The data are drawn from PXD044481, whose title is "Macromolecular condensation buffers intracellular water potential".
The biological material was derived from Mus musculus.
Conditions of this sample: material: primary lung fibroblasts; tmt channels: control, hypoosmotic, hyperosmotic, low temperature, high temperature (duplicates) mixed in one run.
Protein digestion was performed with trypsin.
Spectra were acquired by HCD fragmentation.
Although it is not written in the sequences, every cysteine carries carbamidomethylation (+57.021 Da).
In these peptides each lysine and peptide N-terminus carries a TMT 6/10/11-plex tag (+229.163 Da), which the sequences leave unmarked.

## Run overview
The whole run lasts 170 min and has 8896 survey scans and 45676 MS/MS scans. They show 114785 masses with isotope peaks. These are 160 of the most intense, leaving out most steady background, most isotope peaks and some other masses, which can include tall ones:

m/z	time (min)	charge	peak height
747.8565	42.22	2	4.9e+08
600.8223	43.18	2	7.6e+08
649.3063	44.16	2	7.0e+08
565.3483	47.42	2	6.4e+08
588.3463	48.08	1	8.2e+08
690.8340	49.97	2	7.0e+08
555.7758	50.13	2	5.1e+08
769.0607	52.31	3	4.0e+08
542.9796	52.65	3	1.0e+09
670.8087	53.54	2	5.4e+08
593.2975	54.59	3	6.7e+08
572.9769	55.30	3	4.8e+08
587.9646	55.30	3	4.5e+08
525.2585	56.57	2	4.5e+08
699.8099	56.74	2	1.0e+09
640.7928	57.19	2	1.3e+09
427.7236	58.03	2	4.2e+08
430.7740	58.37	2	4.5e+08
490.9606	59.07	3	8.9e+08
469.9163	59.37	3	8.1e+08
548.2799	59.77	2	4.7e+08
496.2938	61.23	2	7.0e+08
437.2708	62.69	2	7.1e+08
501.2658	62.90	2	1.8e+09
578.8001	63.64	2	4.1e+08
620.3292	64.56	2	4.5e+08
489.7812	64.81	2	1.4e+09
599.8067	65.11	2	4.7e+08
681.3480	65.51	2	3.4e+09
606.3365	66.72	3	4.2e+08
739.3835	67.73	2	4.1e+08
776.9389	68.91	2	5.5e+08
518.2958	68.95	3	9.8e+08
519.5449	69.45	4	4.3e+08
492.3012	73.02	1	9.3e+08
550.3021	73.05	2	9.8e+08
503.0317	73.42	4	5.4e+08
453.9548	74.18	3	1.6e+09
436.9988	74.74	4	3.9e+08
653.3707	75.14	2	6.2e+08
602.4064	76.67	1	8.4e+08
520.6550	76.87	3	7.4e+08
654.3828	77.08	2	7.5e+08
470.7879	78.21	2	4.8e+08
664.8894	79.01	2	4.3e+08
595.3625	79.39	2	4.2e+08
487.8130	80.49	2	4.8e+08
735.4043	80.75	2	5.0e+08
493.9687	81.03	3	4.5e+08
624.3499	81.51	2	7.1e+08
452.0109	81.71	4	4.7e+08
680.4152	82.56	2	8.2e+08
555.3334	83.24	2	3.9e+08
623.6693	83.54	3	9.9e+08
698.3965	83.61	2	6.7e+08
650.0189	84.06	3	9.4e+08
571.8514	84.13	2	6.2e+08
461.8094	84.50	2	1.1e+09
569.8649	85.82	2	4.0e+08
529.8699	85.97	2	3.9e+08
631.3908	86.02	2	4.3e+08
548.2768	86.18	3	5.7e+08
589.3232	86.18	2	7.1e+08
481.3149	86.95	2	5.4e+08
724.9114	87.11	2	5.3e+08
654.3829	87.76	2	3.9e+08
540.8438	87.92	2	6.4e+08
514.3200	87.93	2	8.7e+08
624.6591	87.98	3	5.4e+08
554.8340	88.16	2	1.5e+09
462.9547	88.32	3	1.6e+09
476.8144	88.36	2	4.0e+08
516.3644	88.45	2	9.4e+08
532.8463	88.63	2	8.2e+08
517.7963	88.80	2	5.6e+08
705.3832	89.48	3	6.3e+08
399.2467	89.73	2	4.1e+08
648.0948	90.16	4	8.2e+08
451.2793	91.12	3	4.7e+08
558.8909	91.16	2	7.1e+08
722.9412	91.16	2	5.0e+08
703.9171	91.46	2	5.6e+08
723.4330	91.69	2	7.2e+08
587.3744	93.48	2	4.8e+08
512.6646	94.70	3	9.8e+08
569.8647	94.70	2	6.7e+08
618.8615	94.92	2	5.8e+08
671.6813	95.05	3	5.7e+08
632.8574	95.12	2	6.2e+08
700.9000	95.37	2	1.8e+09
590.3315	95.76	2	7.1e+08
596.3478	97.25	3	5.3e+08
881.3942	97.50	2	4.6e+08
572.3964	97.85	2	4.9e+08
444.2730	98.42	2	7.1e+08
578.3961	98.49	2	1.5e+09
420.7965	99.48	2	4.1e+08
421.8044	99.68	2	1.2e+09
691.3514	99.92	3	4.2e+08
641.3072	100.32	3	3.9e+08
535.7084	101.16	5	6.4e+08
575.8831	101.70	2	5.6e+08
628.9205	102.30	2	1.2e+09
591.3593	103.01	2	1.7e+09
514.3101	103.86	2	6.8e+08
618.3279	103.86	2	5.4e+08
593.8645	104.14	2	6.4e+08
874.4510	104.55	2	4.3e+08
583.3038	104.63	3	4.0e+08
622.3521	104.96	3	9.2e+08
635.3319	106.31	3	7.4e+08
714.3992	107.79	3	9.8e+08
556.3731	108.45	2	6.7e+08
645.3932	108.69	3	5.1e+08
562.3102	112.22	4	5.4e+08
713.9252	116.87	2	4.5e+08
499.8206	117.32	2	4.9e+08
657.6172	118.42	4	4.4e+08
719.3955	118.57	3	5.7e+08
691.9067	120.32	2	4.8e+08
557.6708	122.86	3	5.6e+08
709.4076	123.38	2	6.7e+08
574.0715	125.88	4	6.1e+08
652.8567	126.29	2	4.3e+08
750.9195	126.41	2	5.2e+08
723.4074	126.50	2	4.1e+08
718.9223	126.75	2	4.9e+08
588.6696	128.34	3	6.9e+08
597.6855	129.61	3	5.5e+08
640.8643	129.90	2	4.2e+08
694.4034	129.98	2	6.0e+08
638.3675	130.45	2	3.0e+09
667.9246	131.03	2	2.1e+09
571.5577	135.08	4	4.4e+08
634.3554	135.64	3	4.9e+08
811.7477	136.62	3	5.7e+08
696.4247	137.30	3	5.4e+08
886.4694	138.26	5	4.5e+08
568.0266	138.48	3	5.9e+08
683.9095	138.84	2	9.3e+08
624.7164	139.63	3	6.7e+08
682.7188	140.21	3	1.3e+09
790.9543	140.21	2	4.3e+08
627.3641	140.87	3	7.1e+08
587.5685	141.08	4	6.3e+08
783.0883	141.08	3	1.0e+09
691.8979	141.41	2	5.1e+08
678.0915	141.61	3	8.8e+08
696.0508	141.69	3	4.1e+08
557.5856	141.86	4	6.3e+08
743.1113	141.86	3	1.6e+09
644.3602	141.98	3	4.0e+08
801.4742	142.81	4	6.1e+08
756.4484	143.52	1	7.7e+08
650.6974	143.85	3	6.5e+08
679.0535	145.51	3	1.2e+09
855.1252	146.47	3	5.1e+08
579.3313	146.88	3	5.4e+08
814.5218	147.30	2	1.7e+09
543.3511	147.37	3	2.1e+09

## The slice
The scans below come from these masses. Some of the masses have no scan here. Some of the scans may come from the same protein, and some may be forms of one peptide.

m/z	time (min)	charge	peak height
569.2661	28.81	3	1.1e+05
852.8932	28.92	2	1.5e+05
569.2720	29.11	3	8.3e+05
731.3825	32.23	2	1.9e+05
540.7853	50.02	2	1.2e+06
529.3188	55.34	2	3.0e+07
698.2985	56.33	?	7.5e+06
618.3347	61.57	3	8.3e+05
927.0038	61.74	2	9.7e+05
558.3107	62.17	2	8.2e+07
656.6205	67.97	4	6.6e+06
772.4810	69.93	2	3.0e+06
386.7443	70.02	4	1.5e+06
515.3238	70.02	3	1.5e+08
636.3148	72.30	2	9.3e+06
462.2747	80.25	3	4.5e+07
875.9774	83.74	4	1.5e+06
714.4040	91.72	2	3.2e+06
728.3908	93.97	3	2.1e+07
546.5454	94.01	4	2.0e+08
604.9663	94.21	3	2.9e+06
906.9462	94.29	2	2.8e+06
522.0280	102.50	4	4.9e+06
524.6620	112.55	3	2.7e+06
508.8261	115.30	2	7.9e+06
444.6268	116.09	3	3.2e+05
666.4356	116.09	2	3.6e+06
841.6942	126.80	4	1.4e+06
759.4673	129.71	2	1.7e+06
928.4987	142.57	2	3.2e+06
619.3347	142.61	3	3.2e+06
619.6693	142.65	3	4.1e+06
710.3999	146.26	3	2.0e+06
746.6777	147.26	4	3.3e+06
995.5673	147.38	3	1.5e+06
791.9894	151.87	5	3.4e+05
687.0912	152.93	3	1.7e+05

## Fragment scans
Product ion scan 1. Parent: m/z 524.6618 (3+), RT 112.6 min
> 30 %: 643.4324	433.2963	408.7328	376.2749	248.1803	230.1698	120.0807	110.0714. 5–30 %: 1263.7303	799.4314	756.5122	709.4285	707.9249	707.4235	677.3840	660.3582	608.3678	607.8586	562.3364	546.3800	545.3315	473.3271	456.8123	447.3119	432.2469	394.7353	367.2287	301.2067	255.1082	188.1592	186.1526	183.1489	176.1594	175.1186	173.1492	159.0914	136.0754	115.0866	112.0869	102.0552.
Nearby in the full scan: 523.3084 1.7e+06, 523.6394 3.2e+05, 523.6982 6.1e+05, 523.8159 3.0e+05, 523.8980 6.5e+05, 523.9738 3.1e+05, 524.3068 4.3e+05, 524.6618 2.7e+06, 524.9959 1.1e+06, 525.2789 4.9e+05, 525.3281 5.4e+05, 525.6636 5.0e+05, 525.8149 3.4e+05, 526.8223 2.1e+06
Rank 1: AMLDRIPLGK
Est. probability: 0.99
Source protein: L-xylulose reductase (Dcxr, Q91X52)
What each peak is:
* 376.2749 = y1
* 433.2963 = y2
* 546.3800 = y3
* 643.4324 = y4
* 756.5122 = y5
* 456.8123 = y6²⁺
* 301.2067 = b1
* 432.2469 = b2
* 545.3315 = b3
* 660.3582 = b4
* 408.7328 = b5²⁺
* 799.4314 = b5-NH3
* 112.0869 = imm(R-NH3)
* 230.1698 = cleaved tag

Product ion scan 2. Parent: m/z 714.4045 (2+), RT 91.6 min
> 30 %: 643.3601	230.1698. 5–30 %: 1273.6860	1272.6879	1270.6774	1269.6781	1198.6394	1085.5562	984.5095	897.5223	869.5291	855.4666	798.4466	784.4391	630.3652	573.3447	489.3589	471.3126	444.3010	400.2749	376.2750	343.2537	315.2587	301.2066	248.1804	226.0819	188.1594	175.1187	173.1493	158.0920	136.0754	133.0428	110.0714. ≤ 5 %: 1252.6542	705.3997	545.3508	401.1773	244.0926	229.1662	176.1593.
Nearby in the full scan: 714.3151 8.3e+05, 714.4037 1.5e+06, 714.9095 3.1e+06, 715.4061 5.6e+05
Rank 1: ITEGPGLLNER
Est. probability: 0.99
Source protein: Inactive serine protease PAMR1 (Pamr1, Q8BU25)
What each peak is:
* 175.1187 = y1
* 798.4466 = y7
* 855.4666 = y8
* 984.5095 = y9
* 1085.5562 = y10
* 343.2537 = b1
* 444.3010 = b2
* 573.3447 = b3
* 630.3652 = b4
* 784.4391 = b6
* 897.5223 = b7
* 158.0920 = y1-NH3
* 401.1773 = y3-NH3
* 315.2587 = a1
* 545.3508 = a3
* 869.5291 = a7
* 705.3997 = precursor-H2O²⁺
* 230.1698 = cleaved tag

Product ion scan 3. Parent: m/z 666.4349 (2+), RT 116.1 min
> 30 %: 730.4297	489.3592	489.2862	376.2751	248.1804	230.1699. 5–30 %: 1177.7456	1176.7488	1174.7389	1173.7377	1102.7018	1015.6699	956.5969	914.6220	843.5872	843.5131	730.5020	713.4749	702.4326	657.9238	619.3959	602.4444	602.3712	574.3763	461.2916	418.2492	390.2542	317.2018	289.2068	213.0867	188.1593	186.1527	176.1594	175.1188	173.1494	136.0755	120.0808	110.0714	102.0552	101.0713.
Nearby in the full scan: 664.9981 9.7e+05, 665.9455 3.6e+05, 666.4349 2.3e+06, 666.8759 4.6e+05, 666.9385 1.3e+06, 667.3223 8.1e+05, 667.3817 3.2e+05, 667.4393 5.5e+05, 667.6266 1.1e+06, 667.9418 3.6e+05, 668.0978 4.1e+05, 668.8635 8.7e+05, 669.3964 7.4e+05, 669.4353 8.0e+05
Rank 1: STALQLLK
Est. probability: 0.99
Source protein: Aminoacyl tRNA synthase complex-interacting multifunctional protein 2 (Aimp2, Q8R010)
What each peak is:
* 376.2751 = y1
* 489.3592 = y2
* 602.4444 = y3
* 730.5020 = y4
* 843.5872 = y5
* 914.6220 = y6
* 1015.6699 = y7
* 317.2018 = b1
* 418.2492 = b2
* 489.2862 = b3
* 602.3712 = b4
* 730.4297 = b5
* 843.5131 = b6
* 956.5969 = b7
* 713.4749 = y4-NH3
* 289.2068 = a1
* 390.2542 = a2
* 461.2916 = a3
* 574.3763 = a4
* 702.4326 = a5
* 657.9238 = precursor-NH3²⁺
* 101.0713 = imm(Q)
* 230.1699 = cleaved tag

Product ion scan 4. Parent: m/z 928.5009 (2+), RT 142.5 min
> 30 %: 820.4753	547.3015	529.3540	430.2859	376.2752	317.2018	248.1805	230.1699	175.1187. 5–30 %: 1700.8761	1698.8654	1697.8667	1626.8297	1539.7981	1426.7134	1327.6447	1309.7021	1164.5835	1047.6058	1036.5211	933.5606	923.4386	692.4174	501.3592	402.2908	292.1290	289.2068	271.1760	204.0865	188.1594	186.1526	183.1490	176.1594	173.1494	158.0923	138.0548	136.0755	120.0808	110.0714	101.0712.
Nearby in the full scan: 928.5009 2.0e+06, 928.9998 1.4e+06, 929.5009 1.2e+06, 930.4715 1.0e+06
Rank 1: SLVYQLNFDQMLR
Est. probability: 0.99
Source protein: Alpha-1,6-mannosyl-glycoprotein 2-beta-N-acetylglucosaminyltransferase (Mgat2, Q921V5)
What each peak is:
* 175.1187 = y1
* 547.3015 = y4
* 923.4386 = y7
* 1036.5211 = y8
* 1164.5835 = y9
* 1327.6447 = y10
* 1426.7134 = y11
* 1539.7981 = y12
* 317.2018 = b1
* 430.2859 = b2
* 529.3540 = b3
* 692.4174 = b4
* 820.4753 = b5
* 933.5606 = b6
* 1047.6058 = b7
* 1309.7021 = b9
* 158.0923 = y1-NH3
* 271.1760 = y2-NH3
* 289.2068 = a1
* 402.2908 = a2
* 501.3592 = a3
* 292.1290 = internal-YQ
* 101.0712 = imm(Q)
* 120.0808 = imm(F)
* 136.0755 = imm(Y)
* 230.1699 = cleaved tag

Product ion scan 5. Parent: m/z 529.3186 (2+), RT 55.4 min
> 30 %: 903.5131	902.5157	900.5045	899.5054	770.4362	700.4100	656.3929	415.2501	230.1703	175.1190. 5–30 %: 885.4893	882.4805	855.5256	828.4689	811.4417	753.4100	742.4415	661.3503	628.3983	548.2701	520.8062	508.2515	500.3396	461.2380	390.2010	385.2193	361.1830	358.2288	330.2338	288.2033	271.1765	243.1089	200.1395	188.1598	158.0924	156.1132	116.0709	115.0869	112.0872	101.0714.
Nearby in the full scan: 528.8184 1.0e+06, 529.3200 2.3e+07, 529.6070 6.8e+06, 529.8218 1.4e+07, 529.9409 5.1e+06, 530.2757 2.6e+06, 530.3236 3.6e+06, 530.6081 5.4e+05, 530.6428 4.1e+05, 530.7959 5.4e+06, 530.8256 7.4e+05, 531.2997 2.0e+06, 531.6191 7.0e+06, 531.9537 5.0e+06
Rank 1: QGLQNLR
Est. probability: 0.98
Source protein: Syntaxin-4 (Stx4, P70452)
What each peak is:
* 175.1190 = y1
* 288.2033 = y2
* 700.4100 = y6
* 358.2288 = b1
* 415.2501 = b2
* 656.3929 = b4
* 770.4362 = b5
* 158.0924 = y1-NH3
* 271.1765 = y2-NH3
* 385.2193 = y3-NH3
* 753.4100 = b5-NH3
* 330.2338 = a1
* 500.3396 = a3
* 628.3983 = a4
* 742.4415 = a5
* 520.8062 = precursor-NH3²⁺
* 243.1089 = internal-QN
* 101.0714 = imm(Q)
* 112.0872 = imm(R-NH3)
* 230.1703 = cleaved tag

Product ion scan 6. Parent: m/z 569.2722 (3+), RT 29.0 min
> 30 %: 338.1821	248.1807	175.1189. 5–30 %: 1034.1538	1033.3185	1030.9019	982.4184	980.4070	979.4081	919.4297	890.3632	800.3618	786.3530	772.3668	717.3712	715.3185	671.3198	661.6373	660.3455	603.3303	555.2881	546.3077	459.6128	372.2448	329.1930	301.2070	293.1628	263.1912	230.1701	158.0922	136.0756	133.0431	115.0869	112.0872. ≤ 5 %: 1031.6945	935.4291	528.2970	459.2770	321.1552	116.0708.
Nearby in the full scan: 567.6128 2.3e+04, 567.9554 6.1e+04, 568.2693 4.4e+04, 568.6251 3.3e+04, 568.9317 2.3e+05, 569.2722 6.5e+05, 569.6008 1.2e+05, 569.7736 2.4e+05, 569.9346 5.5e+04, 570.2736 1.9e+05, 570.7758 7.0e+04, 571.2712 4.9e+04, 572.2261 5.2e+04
Rank 1: AASSGGGSDACPEGPR via the M+1 peak
Est. probability: 0.90
Source protein: Immediate early response gene 5 protein (Ier5, O89113)
What each peak is:
* 175.1189 = y1
* 329.1930 = y3
* 555.2881 = y5
* 715.3185 = y6
* 786.3530 = y7
* 301.2070 = b1
* 372.2448 = b2
* 459.2770 = b3
* 546.3077 = b4
* 603.3303 = b5
* 660.3455 = b6
* 717.3712 = b7
* 919.4297 = b9
* 158.0922 = y1-NH3
* 528.2970 = b4-H2O
* 112.0872 = imm(R-NH3)
* 133.0431 = imm(C(cam))
* 230.1701 = cleaved tag

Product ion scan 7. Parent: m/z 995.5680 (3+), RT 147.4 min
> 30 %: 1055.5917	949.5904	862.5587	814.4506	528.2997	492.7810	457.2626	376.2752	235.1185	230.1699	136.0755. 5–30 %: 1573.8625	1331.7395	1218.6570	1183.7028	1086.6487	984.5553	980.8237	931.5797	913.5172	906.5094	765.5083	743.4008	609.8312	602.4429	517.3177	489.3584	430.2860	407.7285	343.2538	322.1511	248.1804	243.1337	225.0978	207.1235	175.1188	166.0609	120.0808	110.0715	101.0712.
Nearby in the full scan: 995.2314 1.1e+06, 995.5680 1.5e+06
Rank 1: LSSPEAVAAYLLEVQPHSPYLLK via the M+1 peak
Est. probability: 0.99
Source protein: KN motif and ankyrin repeat domain-containing protein 4 (Kank4, Q6P9J5)
What each peak is:
* 376.2752 = y1
* 489.3584 = y2
* 602.4429 = y3
* 765.5083 = y4
* 862.5587 = y5
* 949.5904 = y6
* 1086.6487 = y7
* 1183.7028 = y8
* 343.2538 = b1
* 430.2860 = b2
* 517.3177 = b3
* 814.4506 = b6
* 913.5172 = b7
* 984.5553 = b8
* 1055.5917 = b9
* 1218.6570 = b10
* 1331.7395 = b11
* 1573.8625 = b13
* 931.5797 = y6-H2O
* 207.1235 = internal-PH-CO
* 225.0978 = internal-HS
* 235.1185 = internal-PH
* 243.1337 = internal-LE
* 322.1511 = internal-PHS
* 101.0712 = imm(Q)
* 110.0715 = imm(H)
* 136.0755 = imm(Y)
* 230.1699 = cleaved tag

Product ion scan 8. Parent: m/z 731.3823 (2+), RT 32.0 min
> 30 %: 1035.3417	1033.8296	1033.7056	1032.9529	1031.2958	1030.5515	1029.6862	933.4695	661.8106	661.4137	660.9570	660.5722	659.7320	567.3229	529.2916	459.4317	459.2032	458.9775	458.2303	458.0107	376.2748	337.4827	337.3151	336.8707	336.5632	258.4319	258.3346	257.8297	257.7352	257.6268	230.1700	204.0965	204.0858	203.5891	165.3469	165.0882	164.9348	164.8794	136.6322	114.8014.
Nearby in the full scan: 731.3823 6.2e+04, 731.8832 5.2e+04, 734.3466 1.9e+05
Rank 1: not identified

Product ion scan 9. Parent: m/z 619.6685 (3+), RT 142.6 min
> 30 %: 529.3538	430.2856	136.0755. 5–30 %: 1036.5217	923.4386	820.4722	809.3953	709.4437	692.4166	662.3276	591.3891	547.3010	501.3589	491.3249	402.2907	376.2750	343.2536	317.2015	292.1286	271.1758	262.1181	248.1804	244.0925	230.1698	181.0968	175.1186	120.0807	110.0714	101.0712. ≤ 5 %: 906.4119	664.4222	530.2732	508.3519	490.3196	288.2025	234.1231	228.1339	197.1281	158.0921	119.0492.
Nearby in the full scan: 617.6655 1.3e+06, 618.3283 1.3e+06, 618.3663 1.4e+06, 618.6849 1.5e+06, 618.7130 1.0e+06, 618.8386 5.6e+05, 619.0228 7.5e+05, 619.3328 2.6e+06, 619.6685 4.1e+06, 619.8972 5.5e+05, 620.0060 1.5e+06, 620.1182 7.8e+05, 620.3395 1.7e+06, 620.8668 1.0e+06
Rank 1: SLVYQLNFDQMLR via the M+1 peak
Est. probability: 0.99
Source protein: Alpha-1,6-mannosyl-glycoprotein 2-beta-N-acetylglucosaminyltransferase (Mgat2, Q921V5)
What each peak is:
* 175.1186 = y1
* 288.2025 = y2
* 547.3010 = y4
* 662.3276 = y5
* 809.3953 = y6
* 923.4386 = y7
* 1036.5217 = y8
* 317.2015 = b1
* 430.2856 = b2
* 529.3538 = b3
* 692.4166 = b4
* 820.4722 = b5
* 158.0921 = y1-NH3
* 271.1758 = y2-NH3
* 530.2732 = y4-NH3
* 906.4119 = y7-NH3
* 402.2907 = a2
* 501.3589 = a3
* 664.4222 = a4
* 228.1339 = internal-LN
* 234.1231 = internal-NF-CO
* 244.0925 = internal-DQ
* 262.1181 = internal-NF
* 292.1286 = internal-YQ
* 101.0712 = imm(Q)
* 120.0807 = imm(F)
* 136.0755 = imm(Y)
* 230.1698 = cleaved tag

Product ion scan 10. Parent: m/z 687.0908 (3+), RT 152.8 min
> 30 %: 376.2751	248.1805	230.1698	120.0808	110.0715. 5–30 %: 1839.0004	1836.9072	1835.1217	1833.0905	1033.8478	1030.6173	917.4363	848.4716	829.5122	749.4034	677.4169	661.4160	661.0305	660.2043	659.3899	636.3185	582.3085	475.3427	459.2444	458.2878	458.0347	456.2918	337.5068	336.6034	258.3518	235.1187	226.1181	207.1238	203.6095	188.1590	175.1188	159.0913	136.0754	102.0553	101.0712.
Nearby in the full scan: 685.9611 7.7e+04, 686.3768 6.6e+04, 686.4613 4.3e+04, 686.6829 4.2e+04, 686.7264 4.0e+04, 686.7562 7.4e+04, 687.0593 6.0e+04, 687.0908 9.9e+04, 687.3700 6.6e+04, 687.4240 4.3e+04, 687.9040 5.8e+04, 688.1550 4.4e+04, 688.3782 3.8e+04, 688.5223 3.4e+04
Rank 1: unknown

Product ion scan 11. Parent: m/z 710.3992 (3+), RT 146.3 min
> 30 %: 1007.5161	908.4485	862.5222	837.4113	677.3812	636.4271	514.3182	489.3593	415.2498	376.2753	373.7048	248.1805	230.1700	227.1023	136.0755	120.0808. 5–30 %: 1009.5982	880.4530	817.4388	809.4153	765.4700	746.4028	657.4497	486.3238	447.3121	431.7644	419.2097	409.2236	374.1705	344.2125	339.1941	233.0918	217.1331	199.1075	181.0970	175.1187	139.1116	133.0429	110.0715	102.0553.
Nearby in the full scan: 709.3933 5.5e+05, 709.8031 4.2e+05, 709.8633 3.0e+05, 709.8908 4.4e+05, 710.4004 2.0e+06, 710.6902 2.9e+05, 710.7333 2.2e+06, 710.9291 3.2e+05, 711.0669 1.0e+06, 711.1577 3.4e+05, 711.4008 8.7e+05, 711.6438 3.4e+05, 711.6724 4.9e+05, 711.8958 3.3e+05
Rank 1: NAVYCAVIFPEFLK
Est. probability: 0.99
Source protein: FHF complex subunit HOOK-interacting protein 1B (Fhip1b, Q3U2I3)
What each peak is:
* 376.2753 = y1
* 489.3593 = y2
* 636.4271 = y3
* 765.4700 = y4
* 862.5222 = y5
* 431.7644 = y5²⁺
* 1009.5982 = y6
* 344.2125 = b1
* 415.2498 = b2
* 514.3182 = b3
* 677.3812 = b4
* 837.4113 = b5
* 908.4485 = b6
* 1007.5161 = b7
* 486.3238 = a3
* 809.4153 = a5
* 880.4530 = a6
* 199.1075 = internal-PE-CO
* 227.1023 = internal-PE
* 374.1705 = internal-FPE
* 102.0553 = imm(E)
* 120.0808 = imm(F)
* 133.0429 = imm(C(cam))
* 136.0755 = imm(Y)
* 230.1700 = cleaved tag

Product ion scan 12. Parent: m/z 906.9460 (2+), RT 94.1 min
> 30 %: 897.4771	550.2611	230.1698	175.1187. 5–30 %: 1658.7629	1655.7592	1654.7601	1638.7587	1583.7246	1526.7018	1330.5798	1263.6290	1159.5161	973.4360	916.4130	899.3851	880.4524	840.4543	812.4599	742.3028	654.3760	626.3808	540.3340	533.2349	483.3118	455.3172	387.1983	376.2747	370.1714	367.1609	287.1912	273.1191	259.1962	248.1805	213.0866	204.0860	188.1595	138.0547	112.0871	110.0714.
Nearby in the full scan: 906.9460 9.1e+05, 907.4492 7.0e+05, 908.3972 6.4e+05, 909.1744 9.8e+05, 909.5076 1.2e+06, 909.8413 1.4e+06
Rank 1: GPVGNWGPPGDYPDR
Est. probability: 0.99
Source protein: Protein PRRC2A (Prrc2a, Q7TSC1)
What each peak is:
* 175.1187 = y1
* 387.1983 = y3
* 550.2611 = y4
* 916.4130 = y8
* 973.4360 = y9
* 1159.5161 = y10
* 1330.5798 = y12
* 1526.7018 = y14
* 287.1912 = b1
* 483.3118 = b3
* 540.3340 = b4
* 654.3760 = b5
* 840.4543 = b6
* 897.4771 = b7
* 1263.6290 = b11
* 1638.7587 = b14
* 273.1191 = y2-NH3
* 370.1714 = y3-NH3
* 533.2349 = y4-NH3
* 899.3851 = y8-NH3
* 880.4524 = b7-NH3
* 259.1962 = a1
* 455.3172 = a3
* 626.3808 = a5
* 812.4599 = a6
* 213.0866 = internal-PD
* 367.1609 = internal-PPGD
* 112.0871 = imm(R-NH3)
* 230.1698 = cleaved tag

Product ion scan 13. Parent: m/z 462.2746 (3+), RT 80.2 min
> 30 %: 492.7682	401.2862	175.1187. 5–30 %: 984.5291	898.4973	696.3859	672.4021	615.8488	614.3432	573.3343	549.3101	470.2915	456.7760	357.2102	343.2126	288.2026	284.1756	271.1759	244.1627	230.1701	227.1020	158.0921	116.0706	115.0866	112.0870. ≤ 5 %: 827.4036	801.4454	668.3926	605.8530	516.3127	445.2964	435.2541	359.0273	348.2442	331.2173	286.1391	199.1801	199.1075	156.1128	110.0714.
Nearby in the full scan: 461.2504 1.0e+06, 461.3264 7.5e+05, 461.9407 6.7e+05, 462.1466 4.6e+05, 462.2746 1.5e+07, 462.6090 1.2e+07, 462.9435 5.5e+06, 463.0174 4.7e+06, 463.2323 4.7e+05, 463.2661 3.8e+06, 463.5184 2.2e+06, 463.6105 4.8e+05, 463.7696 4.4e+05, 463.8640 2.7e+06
Rank 1: TRPEVGDLLR
Est. probability: 0.99
Source protein: Chaperone Ric-8A (Ric8a, Q3TIR3)
What each peak is:
* 175.1187 = y1
* 288.2026 = y2
* 401.2862 = y3
* 516.3127 = y4
* 573.3343 = y5
* 672.4021 = y6
* 801.4454 = y7
* 898.4973 = y8
* 331.2173 = b1
* 244.1627 = b2²⁺
* 357.2102 = b4²⁺
* 435.2541 = b6²⁺
* 984.5291 = b7
* 492.7682 = b7²⁺
* 549.3101 = b8²⁺
* 605.8530 = b9²⁺
* 158.0921 = y1-NH3
* 271.1759 = y2-NH3
* 470.2915 = b2-NH3
* 284.1756 = b3-NH3²⁺
* 696.3859 = b4-NH3
* 199.1075 = internal-PE-CO
* 227.1020 = internal-PE
* 286.1391 = internal-EVG
* 112.0870 = imm(R-NH3)
* 230.1701 = cleaved tag

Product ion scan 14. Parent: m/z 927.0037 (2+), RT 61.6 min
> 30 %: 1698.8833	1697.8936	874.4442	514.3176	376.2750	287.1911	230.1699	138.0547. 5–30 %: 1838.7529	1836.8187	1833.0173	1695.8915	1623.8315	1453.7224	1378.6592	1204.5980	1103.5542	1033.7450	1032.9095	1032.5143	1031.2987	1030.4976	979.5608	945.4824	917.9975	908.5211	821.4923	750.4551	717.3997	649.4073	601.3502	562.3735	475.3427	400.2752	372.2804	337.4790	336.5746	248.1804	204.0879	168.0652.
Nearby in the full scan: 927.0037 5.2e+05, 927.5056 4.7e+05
Rank 1: GLNSGSEASATSSVK
Est. probability: 0.99
Source protein: Anillin (Anln, Q8K298)
What each peak is:
* 376.2750 = y1
* 475.3427 = y2
* 562.3735 = y3
* 649.4073 = y4
* 750.4551 = y5
* 821.4923 = y6
* 908.5211 = y7
* 979.5608 = y8
* 1453.7224 = y13
* 287.1911 = b1
* 400.2752 = b2
* 514.3176 = b3
* 601.3502 = b4
* 874.4442 = b7
* 945.4824 = b8
* 1032.5143 = b9
* 1103.5542 = b10
* 1204.5980 = b11
* 1378.6592 = b13
* 372.2804 = a2
* 917.9975 = precursor-H2O²⁺
* 230.1699 = cleaved tag

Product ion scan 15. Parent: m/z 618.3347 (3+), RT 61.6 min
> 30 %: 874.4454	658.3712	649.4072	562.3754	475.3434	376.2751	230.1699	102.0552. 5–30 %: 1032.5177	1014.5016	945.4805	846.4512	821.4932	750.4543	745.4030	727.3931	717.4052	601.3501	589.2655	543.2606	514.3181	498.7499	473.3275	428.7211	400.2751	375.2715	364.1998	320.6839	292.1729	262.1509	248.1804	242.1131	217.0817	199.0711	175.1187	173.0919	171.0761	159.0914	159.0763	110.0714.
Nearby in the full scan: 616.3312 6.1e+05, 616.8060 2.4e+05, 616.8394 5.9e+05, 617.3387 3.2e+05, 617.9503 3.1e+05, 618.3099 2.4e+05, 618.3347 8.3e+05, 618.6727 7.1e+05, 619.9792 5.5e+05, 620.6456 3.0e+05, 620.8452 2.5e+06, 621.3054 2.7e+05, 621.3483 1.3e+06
Same neutral mass as scan 14, at another charge and at about the same time. The peaks in common include that scan's b8, b9, y1, y2, y3, y4, y5 and y6.
Rank 1: GLNSGSEASATSSVK
Est. probability: 0.90
Source protein: Anillin (Anln, Q8K298)
What each peak is:
* 376.2751 = y1
* 475.3434 = y2
* 562.3754 = y3
* 649.4072 = y4
* 750.4543 = y5
* 821.4932 = y6
* 400.2751 = b2
* 514.3181 = b3
* 601.3501 = b4
* 658.3712 = b5
* 745.4030 = b6
* 874.4454 = b7
* 945.4805 = b8
* 1032.5177 = b9
* 727.3931 = b6-H2O
* 1014.5016 = b9-H2O
* 717.4052 = a6
* 846.4512 = a7
* 159.0763 = internal-AS
* 173.0919 = internal-AT
* 199.0711 = internal-SE-H2O
* 217.0817 = internal-SE
* 102.0552 = imm(E)
* 230.1699 = cleaved tag

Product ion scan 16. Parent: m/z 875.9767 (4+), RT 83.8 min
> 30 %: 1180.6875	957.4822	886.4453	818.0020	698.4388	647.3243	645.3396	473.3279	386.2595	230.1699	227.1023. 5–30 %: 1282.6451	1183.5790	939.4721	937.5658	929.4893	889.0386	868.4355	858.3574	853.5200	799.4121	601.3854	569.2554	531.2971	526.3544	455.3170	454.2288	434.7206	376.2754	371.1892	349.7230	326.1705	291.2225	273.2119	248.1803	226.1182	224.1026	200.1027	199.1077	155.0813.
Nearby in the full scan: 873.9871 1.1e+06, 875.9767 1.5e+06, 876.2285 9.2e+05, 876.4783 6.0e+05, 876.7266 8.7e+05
Rank 1: ATENPGSAPEVQDAQAAPKPGLSQPGAPK
Est. probability: 0.99
Source protein: Ubiquitin carboxyl-terminal hydrolase 30 (Usp30, Q3UN04)
What each peak is:
* 376.2754 = y1
* 473.3279 = y2
* 601.3854 = y4
* 698.4388 = y5
* 349.7230 = y5²⁺
* 1180.6875 = y10
* 818.0020 = y12²⁺
* 853.5200 = y13²⁺
* 889.0386 = y14²⁺
* 531.2971 = b3
* 645.3396 = b4
* 799.4121 = b6
* 886.4453 = b7
* 957.4822 = b8
* 1183.5790 = b10
* 1282.6451 = b11
* 455.3170 = y2-H2O
* 526.3544 = y3-H2O
* 868.4355 = b7-H2O
* 939.4721 = b8-H2O
* 273.2119 = a1
* 929.4893 = a8
* 155.0813 = internal-PG
* 199.1077 = internal-PE-CO
* 200.1027 = internal-AQ
* 226.1182 = internal-QP
* 227.1023 = internal-PE
* 326.1705 = internal-PEV
* 454.2288 = internal-PEVQ
* 569.2554 = internal-PEVQD
* 230.1699 = cleaved tag

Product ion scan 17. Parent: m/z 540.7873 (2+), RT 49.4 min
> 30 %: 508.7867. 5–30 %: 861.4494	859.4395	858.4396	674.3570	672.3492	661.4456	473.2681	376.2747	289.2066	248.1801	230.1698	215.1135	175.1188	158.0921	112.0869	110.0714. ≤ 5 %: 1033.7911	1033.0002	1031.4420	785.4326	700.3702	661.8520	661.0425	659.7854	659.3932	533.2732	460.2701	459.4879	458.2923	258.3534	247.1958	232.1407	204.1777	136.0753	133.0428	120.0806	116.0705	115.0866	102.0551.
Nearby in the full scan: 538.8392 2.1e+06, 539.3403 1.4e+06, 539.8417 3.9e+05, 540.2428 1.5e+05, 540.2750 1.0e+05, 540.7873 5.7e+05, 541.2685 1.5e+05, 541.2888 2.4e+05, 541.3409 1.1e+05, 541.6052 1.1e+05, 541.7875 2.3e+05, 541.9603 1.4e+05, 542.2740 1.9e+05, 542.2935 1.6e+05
Rank 1: SM[Oxidation]NSALGR
Est. probability: 0.55
Source protein: Aminoacyl tRNA synthase complex-interacting multifunctional protein 2 (Aimp2, Q8R010), if the peptide is right
What each peak is:
* 175.1188 = y1
* 232.1407 = y2
* 158.0921 = y1-NH3
* 215.1135 = y2-NH3
* 700.3702 = y7-CH4SO
* 672.3492 = b5-CH4SO
* 785.4326 = b6-CH4SO
* 289.2066 = a1
* 508.7867 = precursor-CH4SO²⁺
* 112.0869 = imm(R-NH3)
* 230.1698 = cleaved tag

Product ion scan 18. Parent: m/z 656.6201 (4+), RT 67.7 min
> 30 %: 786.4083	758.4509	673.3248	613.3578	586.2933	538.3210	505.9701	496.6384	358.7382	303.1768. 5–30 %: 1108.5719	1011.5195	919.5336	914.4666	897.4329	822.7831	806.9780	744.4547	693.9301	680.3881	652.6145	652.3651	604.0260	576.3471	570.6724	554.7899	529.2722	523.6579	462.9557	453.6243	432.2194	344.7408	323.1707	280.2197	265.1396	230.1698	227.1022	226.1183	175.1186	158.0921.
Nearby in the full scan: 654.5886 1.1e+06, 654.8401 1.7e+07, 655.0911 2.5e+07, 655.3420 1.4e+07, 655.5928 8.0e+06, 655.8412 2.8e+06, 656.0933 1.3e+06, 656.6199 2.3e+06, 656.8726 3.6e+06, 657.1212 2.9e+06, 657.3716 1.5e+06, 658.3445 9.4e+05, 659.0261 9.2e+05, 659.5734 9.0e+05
Rank 1: KEPSKEEPPQLSGPEAGR
Est. probability: 0.99
Source protein: Protein PRRC2A (Prrc2a, Q7TSC1)
What each peak is:
* 175.1186 = y1
* 303.1768 = y3
* 432.2194 = y4
* 529.2722 = y5
* 265.1396 = y5²⁺
* 586.2933 = y6
* 673.3248 = y7
* 786.4083 = y8
* 914.4666 = y9
* 1011.5195 = y10
* 1108.5719 = y11
* 554.7899 = y11²⁺
* 358.7382 = b2²⁺
* 693.9301 = b6²⁺
* 462.9557 = b6³⁺
* 758.4509 = b7²⁺
* 505.9701 = b7³⁺
* 806.9780 = b8²⁺
* 538.3210 = b8³⁺
* 570.6724 = b9³⁺
* 919.5336 = b10²⁺
* 613.3578 = b10³⁺
* 158.0921 = y1-NH3
* 897.4329 = y9-NH3
* 652.3651 = precursor-NH3⁴⁺
* 226.1183 = internal-PQ
* 227.1022 = internal-EP
* 323.1707 = internal-PPQ
* 230.1698 = cleaved tag
* 652.6145 = precursor-NH3⁴⁺ isotope

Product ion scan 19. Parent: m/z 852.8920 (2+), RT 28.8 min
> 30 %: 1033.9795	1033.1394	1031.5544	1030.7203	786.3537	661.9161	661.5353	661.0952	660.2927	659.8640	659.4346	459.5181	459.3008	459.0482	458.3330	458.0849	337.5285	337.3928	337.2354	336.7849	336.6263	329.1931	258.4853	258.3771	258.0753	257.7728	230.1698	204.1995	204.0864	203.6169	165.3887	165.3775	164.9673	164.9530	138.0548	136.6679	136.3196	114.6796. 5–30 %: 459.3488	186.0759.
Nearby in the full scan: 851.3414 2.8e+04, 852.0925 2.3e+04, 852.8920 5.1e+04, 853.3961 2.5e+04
Rank 1: AASSGGGSDACPEGPR
Est. probability: 0.60
Source protein: Immediate early response gene 5 protein (Ier5, O89113), if the peptide is right
What each peak is:
* 329.1931 = y3
* 786.3537 = y7
* 230.1698 = cleaved tag

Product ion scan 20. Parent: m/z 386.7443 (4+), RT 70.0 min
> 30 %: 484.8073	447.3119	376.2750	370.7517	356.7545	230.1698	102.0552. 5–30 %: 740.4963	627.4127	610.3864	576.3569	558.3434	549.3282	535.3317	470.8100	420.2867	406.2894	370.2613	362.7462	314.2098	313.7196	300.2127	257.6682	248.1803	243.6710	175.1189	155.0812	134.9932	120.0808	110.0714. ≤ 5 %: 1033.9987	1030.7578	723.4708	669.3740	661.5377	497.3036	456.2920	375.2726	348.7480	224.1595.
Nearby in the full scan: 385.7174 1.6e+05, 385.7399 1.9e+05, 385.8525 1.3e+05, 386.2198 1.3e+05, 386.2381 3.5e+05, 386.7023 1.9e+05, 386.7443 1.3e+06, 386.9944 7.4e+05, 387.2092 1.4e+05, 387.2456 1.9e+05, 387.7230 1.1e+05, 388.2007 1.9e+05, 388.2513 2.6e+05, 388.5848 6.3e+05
Rank 1: RQIIVEEAK
Est. probability: 0.99
Source protein: Cofilin-2 (Cfl2, P45591)
What each peak is:
* 376.2750 = y1
* 447.3119 = y2
* 224.1595 = y2²⁺
* 576.3569 = y3
* 257.6682 = b2²⁺
* 627.4127 = b3
* 314.2098 = b3²⁺
* 740.4963 = b4
* 370.7517 = b4²⁺
* 420.2867 = b5²⁺
* 484.8073 = b6²⁺
* 549.3282 = b7²⁺
* 558.3434 = y3-H2O
* 497.3036 = b2-NH3
* 610.3864 = b3-NH3
* 723.4708 = b4-NH3
* 102.0552 = imm(E)
* 230.1698 = cleaved tag

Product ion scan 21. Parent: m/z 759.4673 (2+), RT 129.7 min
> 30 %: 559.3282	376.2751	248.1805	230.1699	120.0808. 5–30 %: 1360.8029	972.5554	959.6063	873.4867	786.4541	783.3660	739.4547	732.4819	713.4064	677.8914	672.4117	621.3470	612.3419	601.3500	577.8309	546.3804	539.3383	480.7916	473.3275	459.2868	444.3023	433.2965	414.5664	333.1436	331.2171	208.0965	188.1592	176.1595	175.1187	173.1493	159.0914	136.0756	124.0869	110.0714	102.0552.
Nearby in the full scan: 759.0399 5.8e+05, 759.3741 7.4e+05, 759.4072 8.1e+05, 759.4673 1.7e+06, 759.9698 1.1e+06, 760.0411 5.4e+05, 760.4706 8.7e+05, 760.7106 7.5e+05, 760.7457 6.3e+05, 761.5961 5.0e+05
Rank 1: TLDLNSVLGK
Est. probability: 0.99
Source protein: Aminoacyl tRNA synthase complex-interacting multifunctional protein 2 (Aimp2, Q8R010)
What each peak is:
* 376.2751 = y1
* 433.2965 = y2
* 546.3804 = y3
* 732.4819 = y5
* 959.6063 = y7
* 331.2171 = b1
* 444.3023 = b2
* 559.3282 = b3
* 672.4117 = b4
* 786.4541 = b5
* 873.4867 = b6
* 972.5554 = b7
* 230.1699 = cleaved tag

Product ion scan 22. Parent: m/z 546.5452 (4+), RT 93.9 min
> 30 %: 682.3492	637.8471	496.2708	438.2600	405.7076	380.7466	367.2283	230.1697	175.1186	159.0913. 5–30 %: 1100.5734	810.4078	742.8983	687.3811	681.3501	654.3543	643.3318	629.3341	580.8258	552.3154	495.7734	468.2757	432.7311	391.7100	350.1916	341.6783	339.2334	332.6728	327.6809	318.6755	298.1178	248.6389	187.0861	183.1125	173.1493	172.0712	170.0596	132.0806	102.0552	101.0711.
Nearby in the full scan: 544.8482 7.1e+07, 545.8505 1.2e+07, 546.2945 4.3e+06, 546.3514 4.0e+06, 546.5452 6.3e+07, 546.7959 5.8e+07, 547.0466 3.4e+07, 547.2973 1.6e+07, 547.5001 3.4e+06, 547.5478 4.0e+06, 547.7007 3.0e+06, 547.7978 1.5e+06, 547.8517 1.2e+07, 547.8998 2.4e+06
Rank 1: HEWQVNGLDDIKDR
Est. probability: 0.99
Source protein: Cofilin-2 (Cfl2, P45591)
What each peak is:
* 175.1186 = y1
* 380.7466 = y4²⁺
* 438.2600 = y5²⁺
* 495.7734 = y6²⁺
* 552.3154 = y7²⁺
* 580.8258 = y8²⁺
* 637.8471 = y9²⁺
* 687.3811 = y10²⁺
* 367.2283 = b1
* 496.2708 = b2
* 248.6389 = b2²⁺
* 682.3492 = b3
* 341.6783 = b3²⁺
* 810.4078 = b4
* 405.7076 = b4²⁺
* 629.3341 = y9-NH3²⁺
* 742.8983 = y11-NH3²⁺
* 332.6728 = b3-H2O²⁺
* 339.2334 = a1
* 468.2757 = a2
* 654.3543 = a3
* 172.0712 = internal-NG
* 101.0711 = imm(Q)
* 102.0552 = imm(E)
* 159.0913 = imm(W)
* 230.1697 = cleaved tag

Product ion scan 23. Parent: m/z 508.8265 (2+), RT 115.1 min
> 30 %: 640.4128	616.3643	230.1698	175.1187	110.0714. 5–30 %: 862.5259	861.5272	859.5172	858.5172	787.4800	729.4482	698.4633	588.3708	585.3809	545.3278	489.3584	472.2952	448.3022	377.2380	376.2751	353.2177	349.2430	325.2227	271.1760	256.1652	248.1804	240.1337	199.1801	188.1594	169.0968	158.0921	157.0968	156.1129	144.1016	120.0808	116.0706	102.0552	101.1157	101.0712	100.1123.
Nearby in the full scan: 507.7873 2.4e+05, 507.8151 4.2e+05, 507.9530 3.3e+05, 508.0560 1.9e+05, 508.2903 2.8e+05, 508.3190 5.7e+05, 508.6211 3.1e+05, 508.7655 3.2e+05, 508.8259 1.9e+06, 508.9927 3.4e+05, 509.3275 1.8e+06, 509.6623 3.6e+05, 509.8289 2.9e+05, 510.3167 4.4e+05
Rank 1: FPAAILR
Est. probability: 0.98
Source protein: Probable ATP-dependent RNA helicase DDX41 (Ddx41, Q91VN6)
What each peak is:
* 175.1187 = y1
* 640.4128 = y6
* 377.2380 = b1
* 545.3278 = b3
* 616.3643 = b4
* 729.4482 = b5
* 158.0921 = y1-NH3
* 271.1760 = y2-NH3
* 349.2430 = a1
* 588.3708 = a4
* 240.1337 = internal-PAA
* 256.1652 = internal-AAI
* 353.2177 = internal-PAAI
* 120.0808 = imm(F)
* 230.1698 = cleaved tag

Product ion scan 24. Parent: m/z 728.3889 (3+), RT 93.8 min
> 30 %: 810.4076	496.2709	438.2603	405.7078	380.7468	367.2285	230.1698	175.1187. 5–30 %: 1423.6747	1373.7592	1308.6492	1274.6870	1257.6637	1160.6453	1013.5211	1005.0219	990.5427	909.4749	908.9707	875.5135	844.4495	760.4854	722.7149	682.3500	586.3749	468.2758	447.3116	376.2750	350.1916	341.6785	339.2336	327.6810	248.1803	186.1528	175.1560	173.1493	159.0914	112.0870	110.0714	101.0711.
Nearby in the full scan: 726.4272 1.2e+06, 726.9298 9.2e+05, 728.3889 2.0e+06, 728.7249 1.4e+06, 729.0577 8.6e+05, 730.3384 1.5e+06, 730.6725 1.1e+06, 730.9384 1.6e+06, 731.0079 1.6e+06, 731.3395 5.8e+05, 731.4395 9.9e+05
The same neutral mass as scan 22, at another charge and at about the same time. Shared peaks include scan 22's b2, b3, b3²⁺, b4, b4²⁺, y1, y4²⁺ and y5²⁺.
Rank 1: HEWQVNGLDDIKDR
Est. probability: 0.99
Source protein: Cofilin-2 (Cfl2, P45591)
What each peak is:
* 175.1187 = y1
* 760.4854 = y4
* 380.7468 = y4²⁺
* 875.5135 = y5
* 438.2603 = y5²⁺
* 990.5427 = y6
* 1160.6453 = y8
* 1274.6870 = y9
* 1373.7592 = y10
* 844.4495 = y12²⁺
* 908.9707 = y13²⁺
* 367.2285 = b1
* 496.2709 = b2
* 682.3500 = b3
* 341.6785 = b3²⁺
* 810.4076 = b4
* 405.7078 = b4²⁺
* 909.4749 = b5
* 1308.6492 = b9
* 1423.6747 = b10
* 1005.0219 = b13²⁺
* 1257.6637 = y9-NH3
* 339.2336 = a1
* 468.2758 = a2
* 722.7149 = precursor-NH3³⁺
* 586.3749 = internal-DIK
* 101.0711 = imm(Q)
* 110.0714 = imm(H)
* 112.0870 = imm(R-NH3)
* 159.0914 = imm(W)
* 230.1698 = cleaved tag

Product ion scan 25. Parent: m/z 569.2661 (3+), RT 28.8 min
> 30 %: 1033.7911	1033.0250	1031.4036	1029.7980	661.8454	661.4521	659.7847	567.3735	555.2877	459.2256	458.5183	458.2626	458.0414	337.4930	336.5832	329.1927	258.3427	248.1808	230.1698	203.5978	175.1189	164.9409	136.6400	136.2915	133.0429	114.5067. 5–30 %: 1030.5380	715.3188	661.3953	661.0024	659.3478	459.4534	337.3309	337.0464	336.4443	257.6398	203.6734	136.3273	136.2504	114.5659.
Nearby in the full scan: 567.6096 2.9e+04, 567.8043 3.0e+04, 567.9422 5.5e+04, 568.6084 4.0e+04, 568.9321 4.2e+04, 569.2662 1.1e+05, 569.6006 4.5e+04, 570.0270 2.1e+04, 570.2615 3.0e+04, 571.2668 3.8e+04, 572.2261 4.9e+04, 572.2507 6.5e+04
Rank 1: AASSGGGSDACPEGPR via the M+1 peak
Est. probability: 0.75
Source protein: Immediate early response gene 5 protein (Ier5, O89113), if the peptide is right
What each peak is:
* 175.1189 = y1
* 329.1927 = y3
* 555.2877 = y5
* 715.3188 = y6
* 133.0429 = imm(C(cam))
* 230.1698 = cleaved tag

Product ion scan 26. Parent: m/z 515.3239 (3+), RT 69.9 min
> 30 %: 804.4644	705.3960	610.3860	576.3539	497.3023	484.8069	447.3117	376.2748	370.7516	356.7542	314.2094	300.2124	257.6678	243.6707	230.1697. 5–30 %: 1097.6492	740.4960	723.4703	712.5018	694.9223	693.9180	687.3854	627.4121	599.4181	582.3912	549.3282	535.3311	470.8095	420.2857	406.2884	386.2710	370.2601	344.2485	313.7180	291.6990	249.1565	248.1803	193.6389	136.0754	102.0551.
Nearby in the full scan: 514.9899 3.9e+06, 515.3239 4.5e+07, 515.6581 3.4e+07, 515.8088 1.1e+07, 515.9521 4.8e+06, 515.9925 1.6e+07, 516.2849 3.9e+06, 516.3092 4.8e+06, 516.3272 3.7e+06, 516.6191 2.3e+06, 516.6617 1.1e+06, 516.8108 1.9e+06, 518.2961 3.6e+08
Same neutral mass as scan 20, in a different charge state and at about the same time. Shared peaks include that scan's b4, b4²⁺, b5²⁺, b6²⁺, b7²⁺, y1, y2 and y3.
Rank 1: RQIIVEEAK
Est. probability: 0.99
Source protein: Cofilin-2 (Cfl2, P45591)
What each peak is:
* 376.2748 = y1
* 447.3117 = y2
* 576.3539 = y3
* 705.3960 = y4
* 804.4644 = y5
* 386.2710 = b1
* 193.6389 = b1²⁺
* 257.6678 = b2²⁺
* 627.4121 = b3
* 314.2094 = b3²⁺
* 740.4960 = b4
* 370.7516 = b4²⁺
* 420.2857 = b5²⁺
* 484.8069 = b6²⁺
* 1097.6492 = b7
* 549.3282 = b7²⁺
* 687.3854 = y4-H2O
* 497.3023 = b2-NH3
* 249.1565 = b2-NH3²⁺
* 610.3860 = b3-NH3
* 723.4703 = b4-NH3
* 599.4181 = a3
* 712.5018 = a4
* 102.0551 = imm(E)
* 230.1697 = cleaved tag

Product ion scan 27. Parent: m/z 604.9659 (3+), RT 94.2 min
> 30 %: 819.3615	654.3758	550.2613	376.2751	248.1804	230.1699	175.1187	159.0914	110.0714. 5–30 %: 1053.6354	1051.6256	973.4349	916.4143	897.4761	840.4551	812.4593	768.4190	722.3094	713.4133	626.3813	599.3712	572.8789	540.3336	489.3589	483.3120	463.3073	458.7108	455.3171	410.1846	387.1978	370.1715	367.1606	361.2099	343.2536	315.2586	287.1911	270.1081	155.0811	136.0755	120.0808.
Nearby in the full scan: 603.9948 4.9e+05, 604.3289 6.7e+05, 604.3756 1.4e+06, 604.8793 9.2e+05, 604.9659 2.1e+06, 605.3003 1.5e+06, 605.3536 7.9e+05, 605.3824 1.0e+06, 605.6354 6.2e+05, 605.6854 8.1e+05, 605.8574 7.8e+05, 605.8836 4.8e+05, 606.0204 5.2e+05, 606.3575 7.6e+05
Same neutral mass as scan 12, in a different charge state and at about the same time. Shared peaks include that scan's b5, b6, b7, y1, y3, y4, y8 and y9.
Rank 1: GPVGNWGPPGDYPDR
Est. probability: 0.99
Source protein: Protein PRRC2A (Prrc2a, Q7TSC1)
What each peak is:
* 175.1187 = y1
* 387.1978 = y3
* 550.2613 = y4
* 722.3094 = y6
* 819.3615 = y7
* 410.1846 = y7²⁺
* 916.4143 = y8
* 458.7108 = y8²⁺
* 973.4349 = y9
* 287.1911 = b1
* 483.3120 = b3
* 540.3336 = b4
* 654.3758 = b5
* 840.4551 = b6
* 897.4761 = b7
* 370.1715 = y3-NH3
* 455.3171 = a3
* 626.3813 = a5
* 812.4593 = a6
* 155.0811 = internal-GP
* 270.1081 = internal-PGD
* 367.1606 = internal-PPGD
* 136.0755 = imm(Y)
* 159.0914 = imm(W)
* 230.1699 = cleaved tag

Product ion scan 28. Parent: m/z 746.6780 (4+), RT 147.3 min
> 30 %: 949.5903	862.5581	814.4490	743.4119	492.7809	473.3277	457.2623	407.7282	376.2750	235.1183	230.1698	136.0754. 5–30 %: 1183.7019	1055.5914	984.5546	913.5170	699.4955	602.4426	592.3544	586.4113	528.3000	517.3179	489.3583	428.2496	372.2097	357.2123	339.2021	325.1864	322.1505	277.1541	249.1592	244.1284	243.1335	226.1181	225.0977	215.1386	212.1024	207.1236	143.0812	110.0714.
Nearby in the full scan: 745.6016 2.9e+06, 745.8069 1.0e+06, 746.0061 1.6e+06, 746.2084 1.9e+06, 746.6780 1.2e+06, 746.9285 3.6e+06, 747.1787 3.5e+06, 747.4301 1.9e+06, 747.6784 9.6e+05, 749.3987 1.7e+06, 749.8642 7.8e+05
Rank 1: LSSPEAVAAYLLEVQPHSPYLLK
Est. probability: 0.99
Source protein: KN motif and ankyrin repeat domain-containing protein 4 (Kank4, Q6P9J5)
What each peak is:
* 376.2750 = y1
* 489.3583 = y2
* 602.4426 = y3
* 862.5581 = y5
* 949.5903 = y6
* 1183.7019 = y8
* 592.3544 = y8²⁺
* 517.3179 = b3
* 743.4119 = b5
* 814.4490 = b6
* 913.5170 = b7
* 984.5546 = b8
* 1055.5914 = b9
* 143.0812 = internal-AA
* 207.1236 = internal-PH-CO
* 215.1386 = internal-LE-CO
* 225.0977 = internal-HS
* 226.1181 = internal-QP
* 235.1183 = internal-PH
* 243.1335 = internal-LE
* 249.1592 = internal-YL-CO
* 277.1541 = internal-YL
* 322.1505 = internal-PHS
* 325.1864 = internal-VQP
* 110.0714 = imm(H)
* 136.0754 = imm(Y)
* 230.1698 = cleaved tag

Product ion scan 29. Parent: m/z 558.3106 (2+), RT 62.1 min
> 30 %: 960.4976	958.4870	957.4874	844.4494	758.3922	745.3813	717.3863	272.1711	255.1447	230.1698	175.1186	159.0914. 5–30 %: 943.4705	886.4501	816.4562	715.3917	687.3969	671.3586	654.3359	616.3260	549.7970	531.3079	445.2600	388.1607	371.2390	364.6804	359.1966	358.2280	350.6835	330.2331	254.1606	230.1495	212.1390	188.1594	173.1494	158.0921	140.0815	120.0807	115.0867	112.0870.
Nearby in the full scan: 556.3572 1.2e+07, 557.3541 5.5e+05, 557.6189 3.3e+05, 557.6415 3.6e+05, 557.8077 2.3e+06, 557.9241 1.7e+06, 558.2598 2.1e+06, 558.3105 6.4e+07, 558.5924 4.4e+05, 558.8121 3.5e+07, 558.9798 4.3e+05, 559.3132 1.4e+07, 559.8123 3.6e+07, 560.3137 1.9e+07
Rank 1: QSNWVPR
Est. probability: 0.98
Source protein: Eukaryotic translation initiation factor 4 gamma 1 (Eif4g1, Q6NZJ6)
What each peak is:
* 175.1186 = y1
* 272.1711 = y2
* 371.2390 = y3
* 671.3586 = y5
* 758.3922 = y6
* 358.2280 = b1
* 445.2600 = b2
* 745.3813 = b4
* 844.4494 = b5
* 158.0921 = y1-NH3
* 254.1606 = y2-H2O
* 255.1447 = y2-NH3
* 654.3359 = y5-NH3
* 330.2331 = a1
* 531.3079 = a3
* 717.3863 = a4
* 816.4562 = a5
* 549.7970 = precursor-NH3²⁺
* 388.1607 = internal-SNW
* 112.0870 = imm(R-NH3)
* 159.0914 = imm(W)
* 230.1698 = cleaved tag

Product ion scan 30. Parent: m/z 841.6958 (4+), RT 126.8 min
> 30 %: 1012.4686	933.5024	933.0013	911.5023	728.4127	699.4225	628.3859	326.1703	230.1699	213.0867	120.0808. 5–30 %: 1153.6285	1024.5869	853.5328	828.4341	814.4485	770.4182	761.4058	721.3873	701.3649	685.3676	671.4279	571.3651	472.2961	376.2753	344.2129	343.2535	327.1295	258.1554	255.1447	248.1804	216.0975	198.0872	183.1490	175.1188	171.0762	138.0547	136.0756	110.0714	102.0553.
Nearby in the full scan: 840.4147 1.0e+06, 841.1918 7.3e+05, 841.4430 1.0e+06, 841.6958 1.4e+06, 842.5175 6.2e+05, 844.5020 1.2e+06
Rank 1: IEVGAPDLENTEPIDVAKPCSPMPAPR via the M+2 peak
Est. probability: 0.98
Source protein: Anillin (Anln, Q8K298)
What each peak is:
* 175.1188 = y1
* 1012.4686 = y9
* 685.3676 = y10²⁺
* 770.4182 = y12²⁺
* 933.0013 = y15²⁺
* 343.2535 = b1
* 472.2961 = b2
* 571.3651 = b3
* 628.3859 = b4
* 699.4225 = b5
* 911.5023 = b7
* 1024.5869 = b8
* 1153.6285 = b9
* 255.1447 = y2-NH3
* 326.1703 = y6-NH3²⁺
* 671.4279 = a5
* 198.0872 = internal-NT-H2O
* 213.0867 = internal-PD
* 216.0975 = internal-NT
* 853.5328 = internal-PIDVAK
* 102.0553 = imm(E)
* 230.1699 = cleaved tag
* 933.5024 = y15²⁺ isotope

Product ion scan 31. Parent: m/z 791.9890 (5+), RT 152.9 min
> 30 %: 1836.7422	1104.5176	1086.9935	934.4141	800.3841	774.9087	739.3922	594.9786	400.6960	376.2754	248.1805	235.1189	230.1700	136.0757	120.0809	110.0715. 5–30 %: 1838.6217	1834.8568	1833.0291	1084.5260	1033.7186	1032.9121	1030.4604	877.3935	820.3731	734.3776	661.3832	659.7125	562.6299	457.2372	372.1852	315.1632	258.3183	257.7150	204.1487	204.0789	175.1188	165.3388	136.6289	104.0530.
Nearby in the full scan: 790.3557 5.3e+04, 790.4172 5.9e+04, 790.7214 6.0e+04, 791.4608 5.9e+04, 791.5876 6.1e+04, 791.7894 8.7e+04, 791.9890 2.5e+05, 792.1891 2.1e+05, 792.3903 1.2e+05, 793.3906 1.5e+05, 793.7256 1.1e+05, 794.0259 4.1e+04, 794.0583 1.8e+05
Rank 1: unknown

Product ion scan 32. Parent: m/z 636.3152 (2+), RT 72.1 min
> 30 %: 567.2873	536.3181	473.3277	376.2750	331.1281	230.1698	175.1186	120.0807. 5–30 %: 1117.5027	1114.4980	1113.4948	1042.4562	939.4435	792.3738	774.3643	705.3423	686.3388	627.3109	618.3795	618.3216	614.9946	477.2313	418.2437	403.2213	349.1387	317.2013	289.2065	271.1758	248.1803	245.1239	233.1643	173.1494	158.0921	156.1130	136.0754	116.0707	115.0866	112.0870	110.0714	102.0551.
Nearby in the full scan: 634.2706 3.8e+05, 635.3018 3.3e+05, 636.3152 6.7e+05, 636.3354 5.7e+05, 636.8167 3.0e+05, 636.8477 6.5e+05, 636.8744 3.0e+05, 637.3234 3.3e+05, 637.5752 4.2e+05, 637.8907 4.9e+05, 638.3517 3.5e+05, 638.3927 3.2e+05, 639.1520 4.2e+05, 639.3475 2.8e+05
Rank 1: SCLDSFASR
Est. probability: 0.99
Source protein: Chaperone Ric-8A (Ric8a, Q3TIR3)
What each peak is:
* 175.1186 = y1
* 567.2873 = y5
* 317.2013 = b1
* 477.2313 = b2
* 705.3423 = b4
* 792.3738 = b5
* 939.4435 = b6
* 158.0921 = y1-NH3
* 245.1239 = y2-NH3
* 774.3643 = b5-H2O
* 289.2065 = a1
* 627.3109 = precursor-H2O²⁺
* 112.0870 = imm(R-NH3)
* 120.0807 = imm(F)
* 230.1698 = cleaved tag

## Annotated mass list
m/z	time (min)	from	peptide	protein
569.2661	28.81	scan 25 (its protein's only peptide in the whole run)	AASSGGGSDACPEGPR via the M+1 peak (uncertain)	Ier5, if the peptide is right (rests on one peptide)
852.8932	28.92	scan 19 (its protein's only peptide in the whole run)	AASSGGGSDACPEGPR (uncertain)	Ier5, if the peptide is right (rests on one peptide)
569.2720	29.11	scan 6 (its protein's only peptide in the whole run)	AASSGGGSDACPEGPR via the M+1 peak	Ier5 (rests on one peptide)
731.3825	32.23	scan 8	no label	-
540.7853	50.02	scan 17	SM[Oxidation]NSALGR (uncertain)	Aimp2, if the peptide is right
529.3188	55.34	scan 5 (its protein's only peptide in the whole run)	QGLQNLR	Stx4 (rests on one peptide)
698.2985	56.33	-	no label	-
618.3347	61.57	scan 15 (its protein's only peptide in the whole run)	GLNSGSEASATSSVK	Anln (rests on one peptide)
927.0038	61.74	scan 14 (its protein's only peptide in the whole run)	GLNSGSEASATSSVK	Anln (rests on one peptide)
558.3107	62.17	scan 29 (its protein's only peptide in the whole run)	QSNWVPR	Eif4g1 (rests on one peptide)
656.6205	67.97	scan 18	KEPSKEEPPQLSGPEAGR	Prrc2a
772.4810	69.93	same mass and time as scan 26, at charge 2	RQIIVEEAK	Cfl2
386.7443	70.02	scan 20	RQIIVEEAK	Cfl2
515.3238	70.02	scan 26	RQIIVEEAK	Cfl2
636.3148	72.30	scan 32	SCLDSFASR	Ric8a
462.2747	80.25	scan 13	TRPEVGDLLR	Ric8a
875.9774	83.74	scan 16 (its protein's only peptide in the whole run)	ATENPGSAPEVQDAQAAPKPGLSQPGAPK	Usp30 (rests on one peptide)
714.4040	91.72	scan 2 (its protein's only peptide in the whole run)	ITEGPGLLNER	Pamr1 (rests on one peptide)
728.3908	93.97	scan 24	HEWQVNGLDDIKDR	Cfl2
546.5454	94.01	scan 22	HEWQVNGLDDIKDR	Cfl2
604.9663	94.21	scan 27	GPVGNWGPPGDYPDR	Prrc2a
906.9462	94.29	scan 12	GPVGNWGPPGDYPDR	Prrc2a
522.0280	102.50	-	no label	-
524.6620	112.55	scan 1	AMLDRIPLGK	Dcxr
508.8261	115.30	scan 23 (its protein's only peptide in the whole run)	FPAAILR	Ddx41 (rests on one peptide)
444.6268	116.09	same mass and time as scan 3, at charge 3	STALQLLK	Aimp2
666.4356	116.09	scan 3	STALQLLK	Aimp2
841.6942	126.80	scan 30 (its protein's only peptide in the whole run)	IEVGAPDLENTEPIDVAKPCSPMPAPR via the M+2 peak	Anln (rests on one peptide)
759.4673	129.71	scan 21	TLDLNSVLGK	Aimp2
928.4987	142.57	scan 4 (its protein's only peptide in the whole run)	SLVYQLNFDQMLR	Mgat2 (rests on one peptide)
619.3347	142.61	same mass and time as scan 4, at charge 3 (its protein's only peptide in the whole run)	SLVYQLNFDQMLR	Mgat2 (rests on one peptide)
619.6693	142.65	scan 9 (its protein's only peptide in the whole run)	SLVYQLNFDQMLR via the M+1 peak	Mgat2 (rests on one peptide)
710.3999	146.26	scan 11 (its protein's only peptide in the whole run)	NAVYCAVIFPEFLK	Fhip1b (rests on one peptide)
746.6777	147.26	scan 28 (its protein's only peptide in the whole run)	LSSPEAVAAYLLEVQPHSPYLLK	Kank4 (rests on one peptide)
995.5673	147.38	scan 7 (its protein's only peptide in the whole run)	LSSPEAVAAYLLEVQPHSPYLLK via the M+1 peak	Kank4 (rests on one peptide)
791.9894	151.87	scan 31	no label	-
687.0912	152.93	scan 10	no label	-

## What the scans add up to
- Scans 3 and 21: 2 peptides of Aminoacyl tRNA synthase complex-interacting multifunctional protein 2 (Aimp2, Q8R010). These scans cover residues 105-114 and 313-320 of its 320 residues. Scan 17 may belong here too.
- Scans 12, 18 and 27: 2 peptides of Protein PRRC2A (Prrc2a, Q7TSC1). These scans cover residues 416-430 and 886-903 of its 2158 residues.
- Scans 13 and 32: 2 peptides of Chaperone Ric-8A (Ric8a, Q3TIR3). These scans cover residues 78-86 and 364-373 of its 530 residues.
- Scans 14, 15 and 30: 2 peptides of Anillin (Anln, Q8K298). These scans cover residues 76-102 and 128-142 of its 1121 residues.
- Scans 20, 22, 24 and 26: 2 peptides of Cofilin-2 (Cfl2, P45591). These scans cover residues 45-53 and 133-146 of its 166 residues.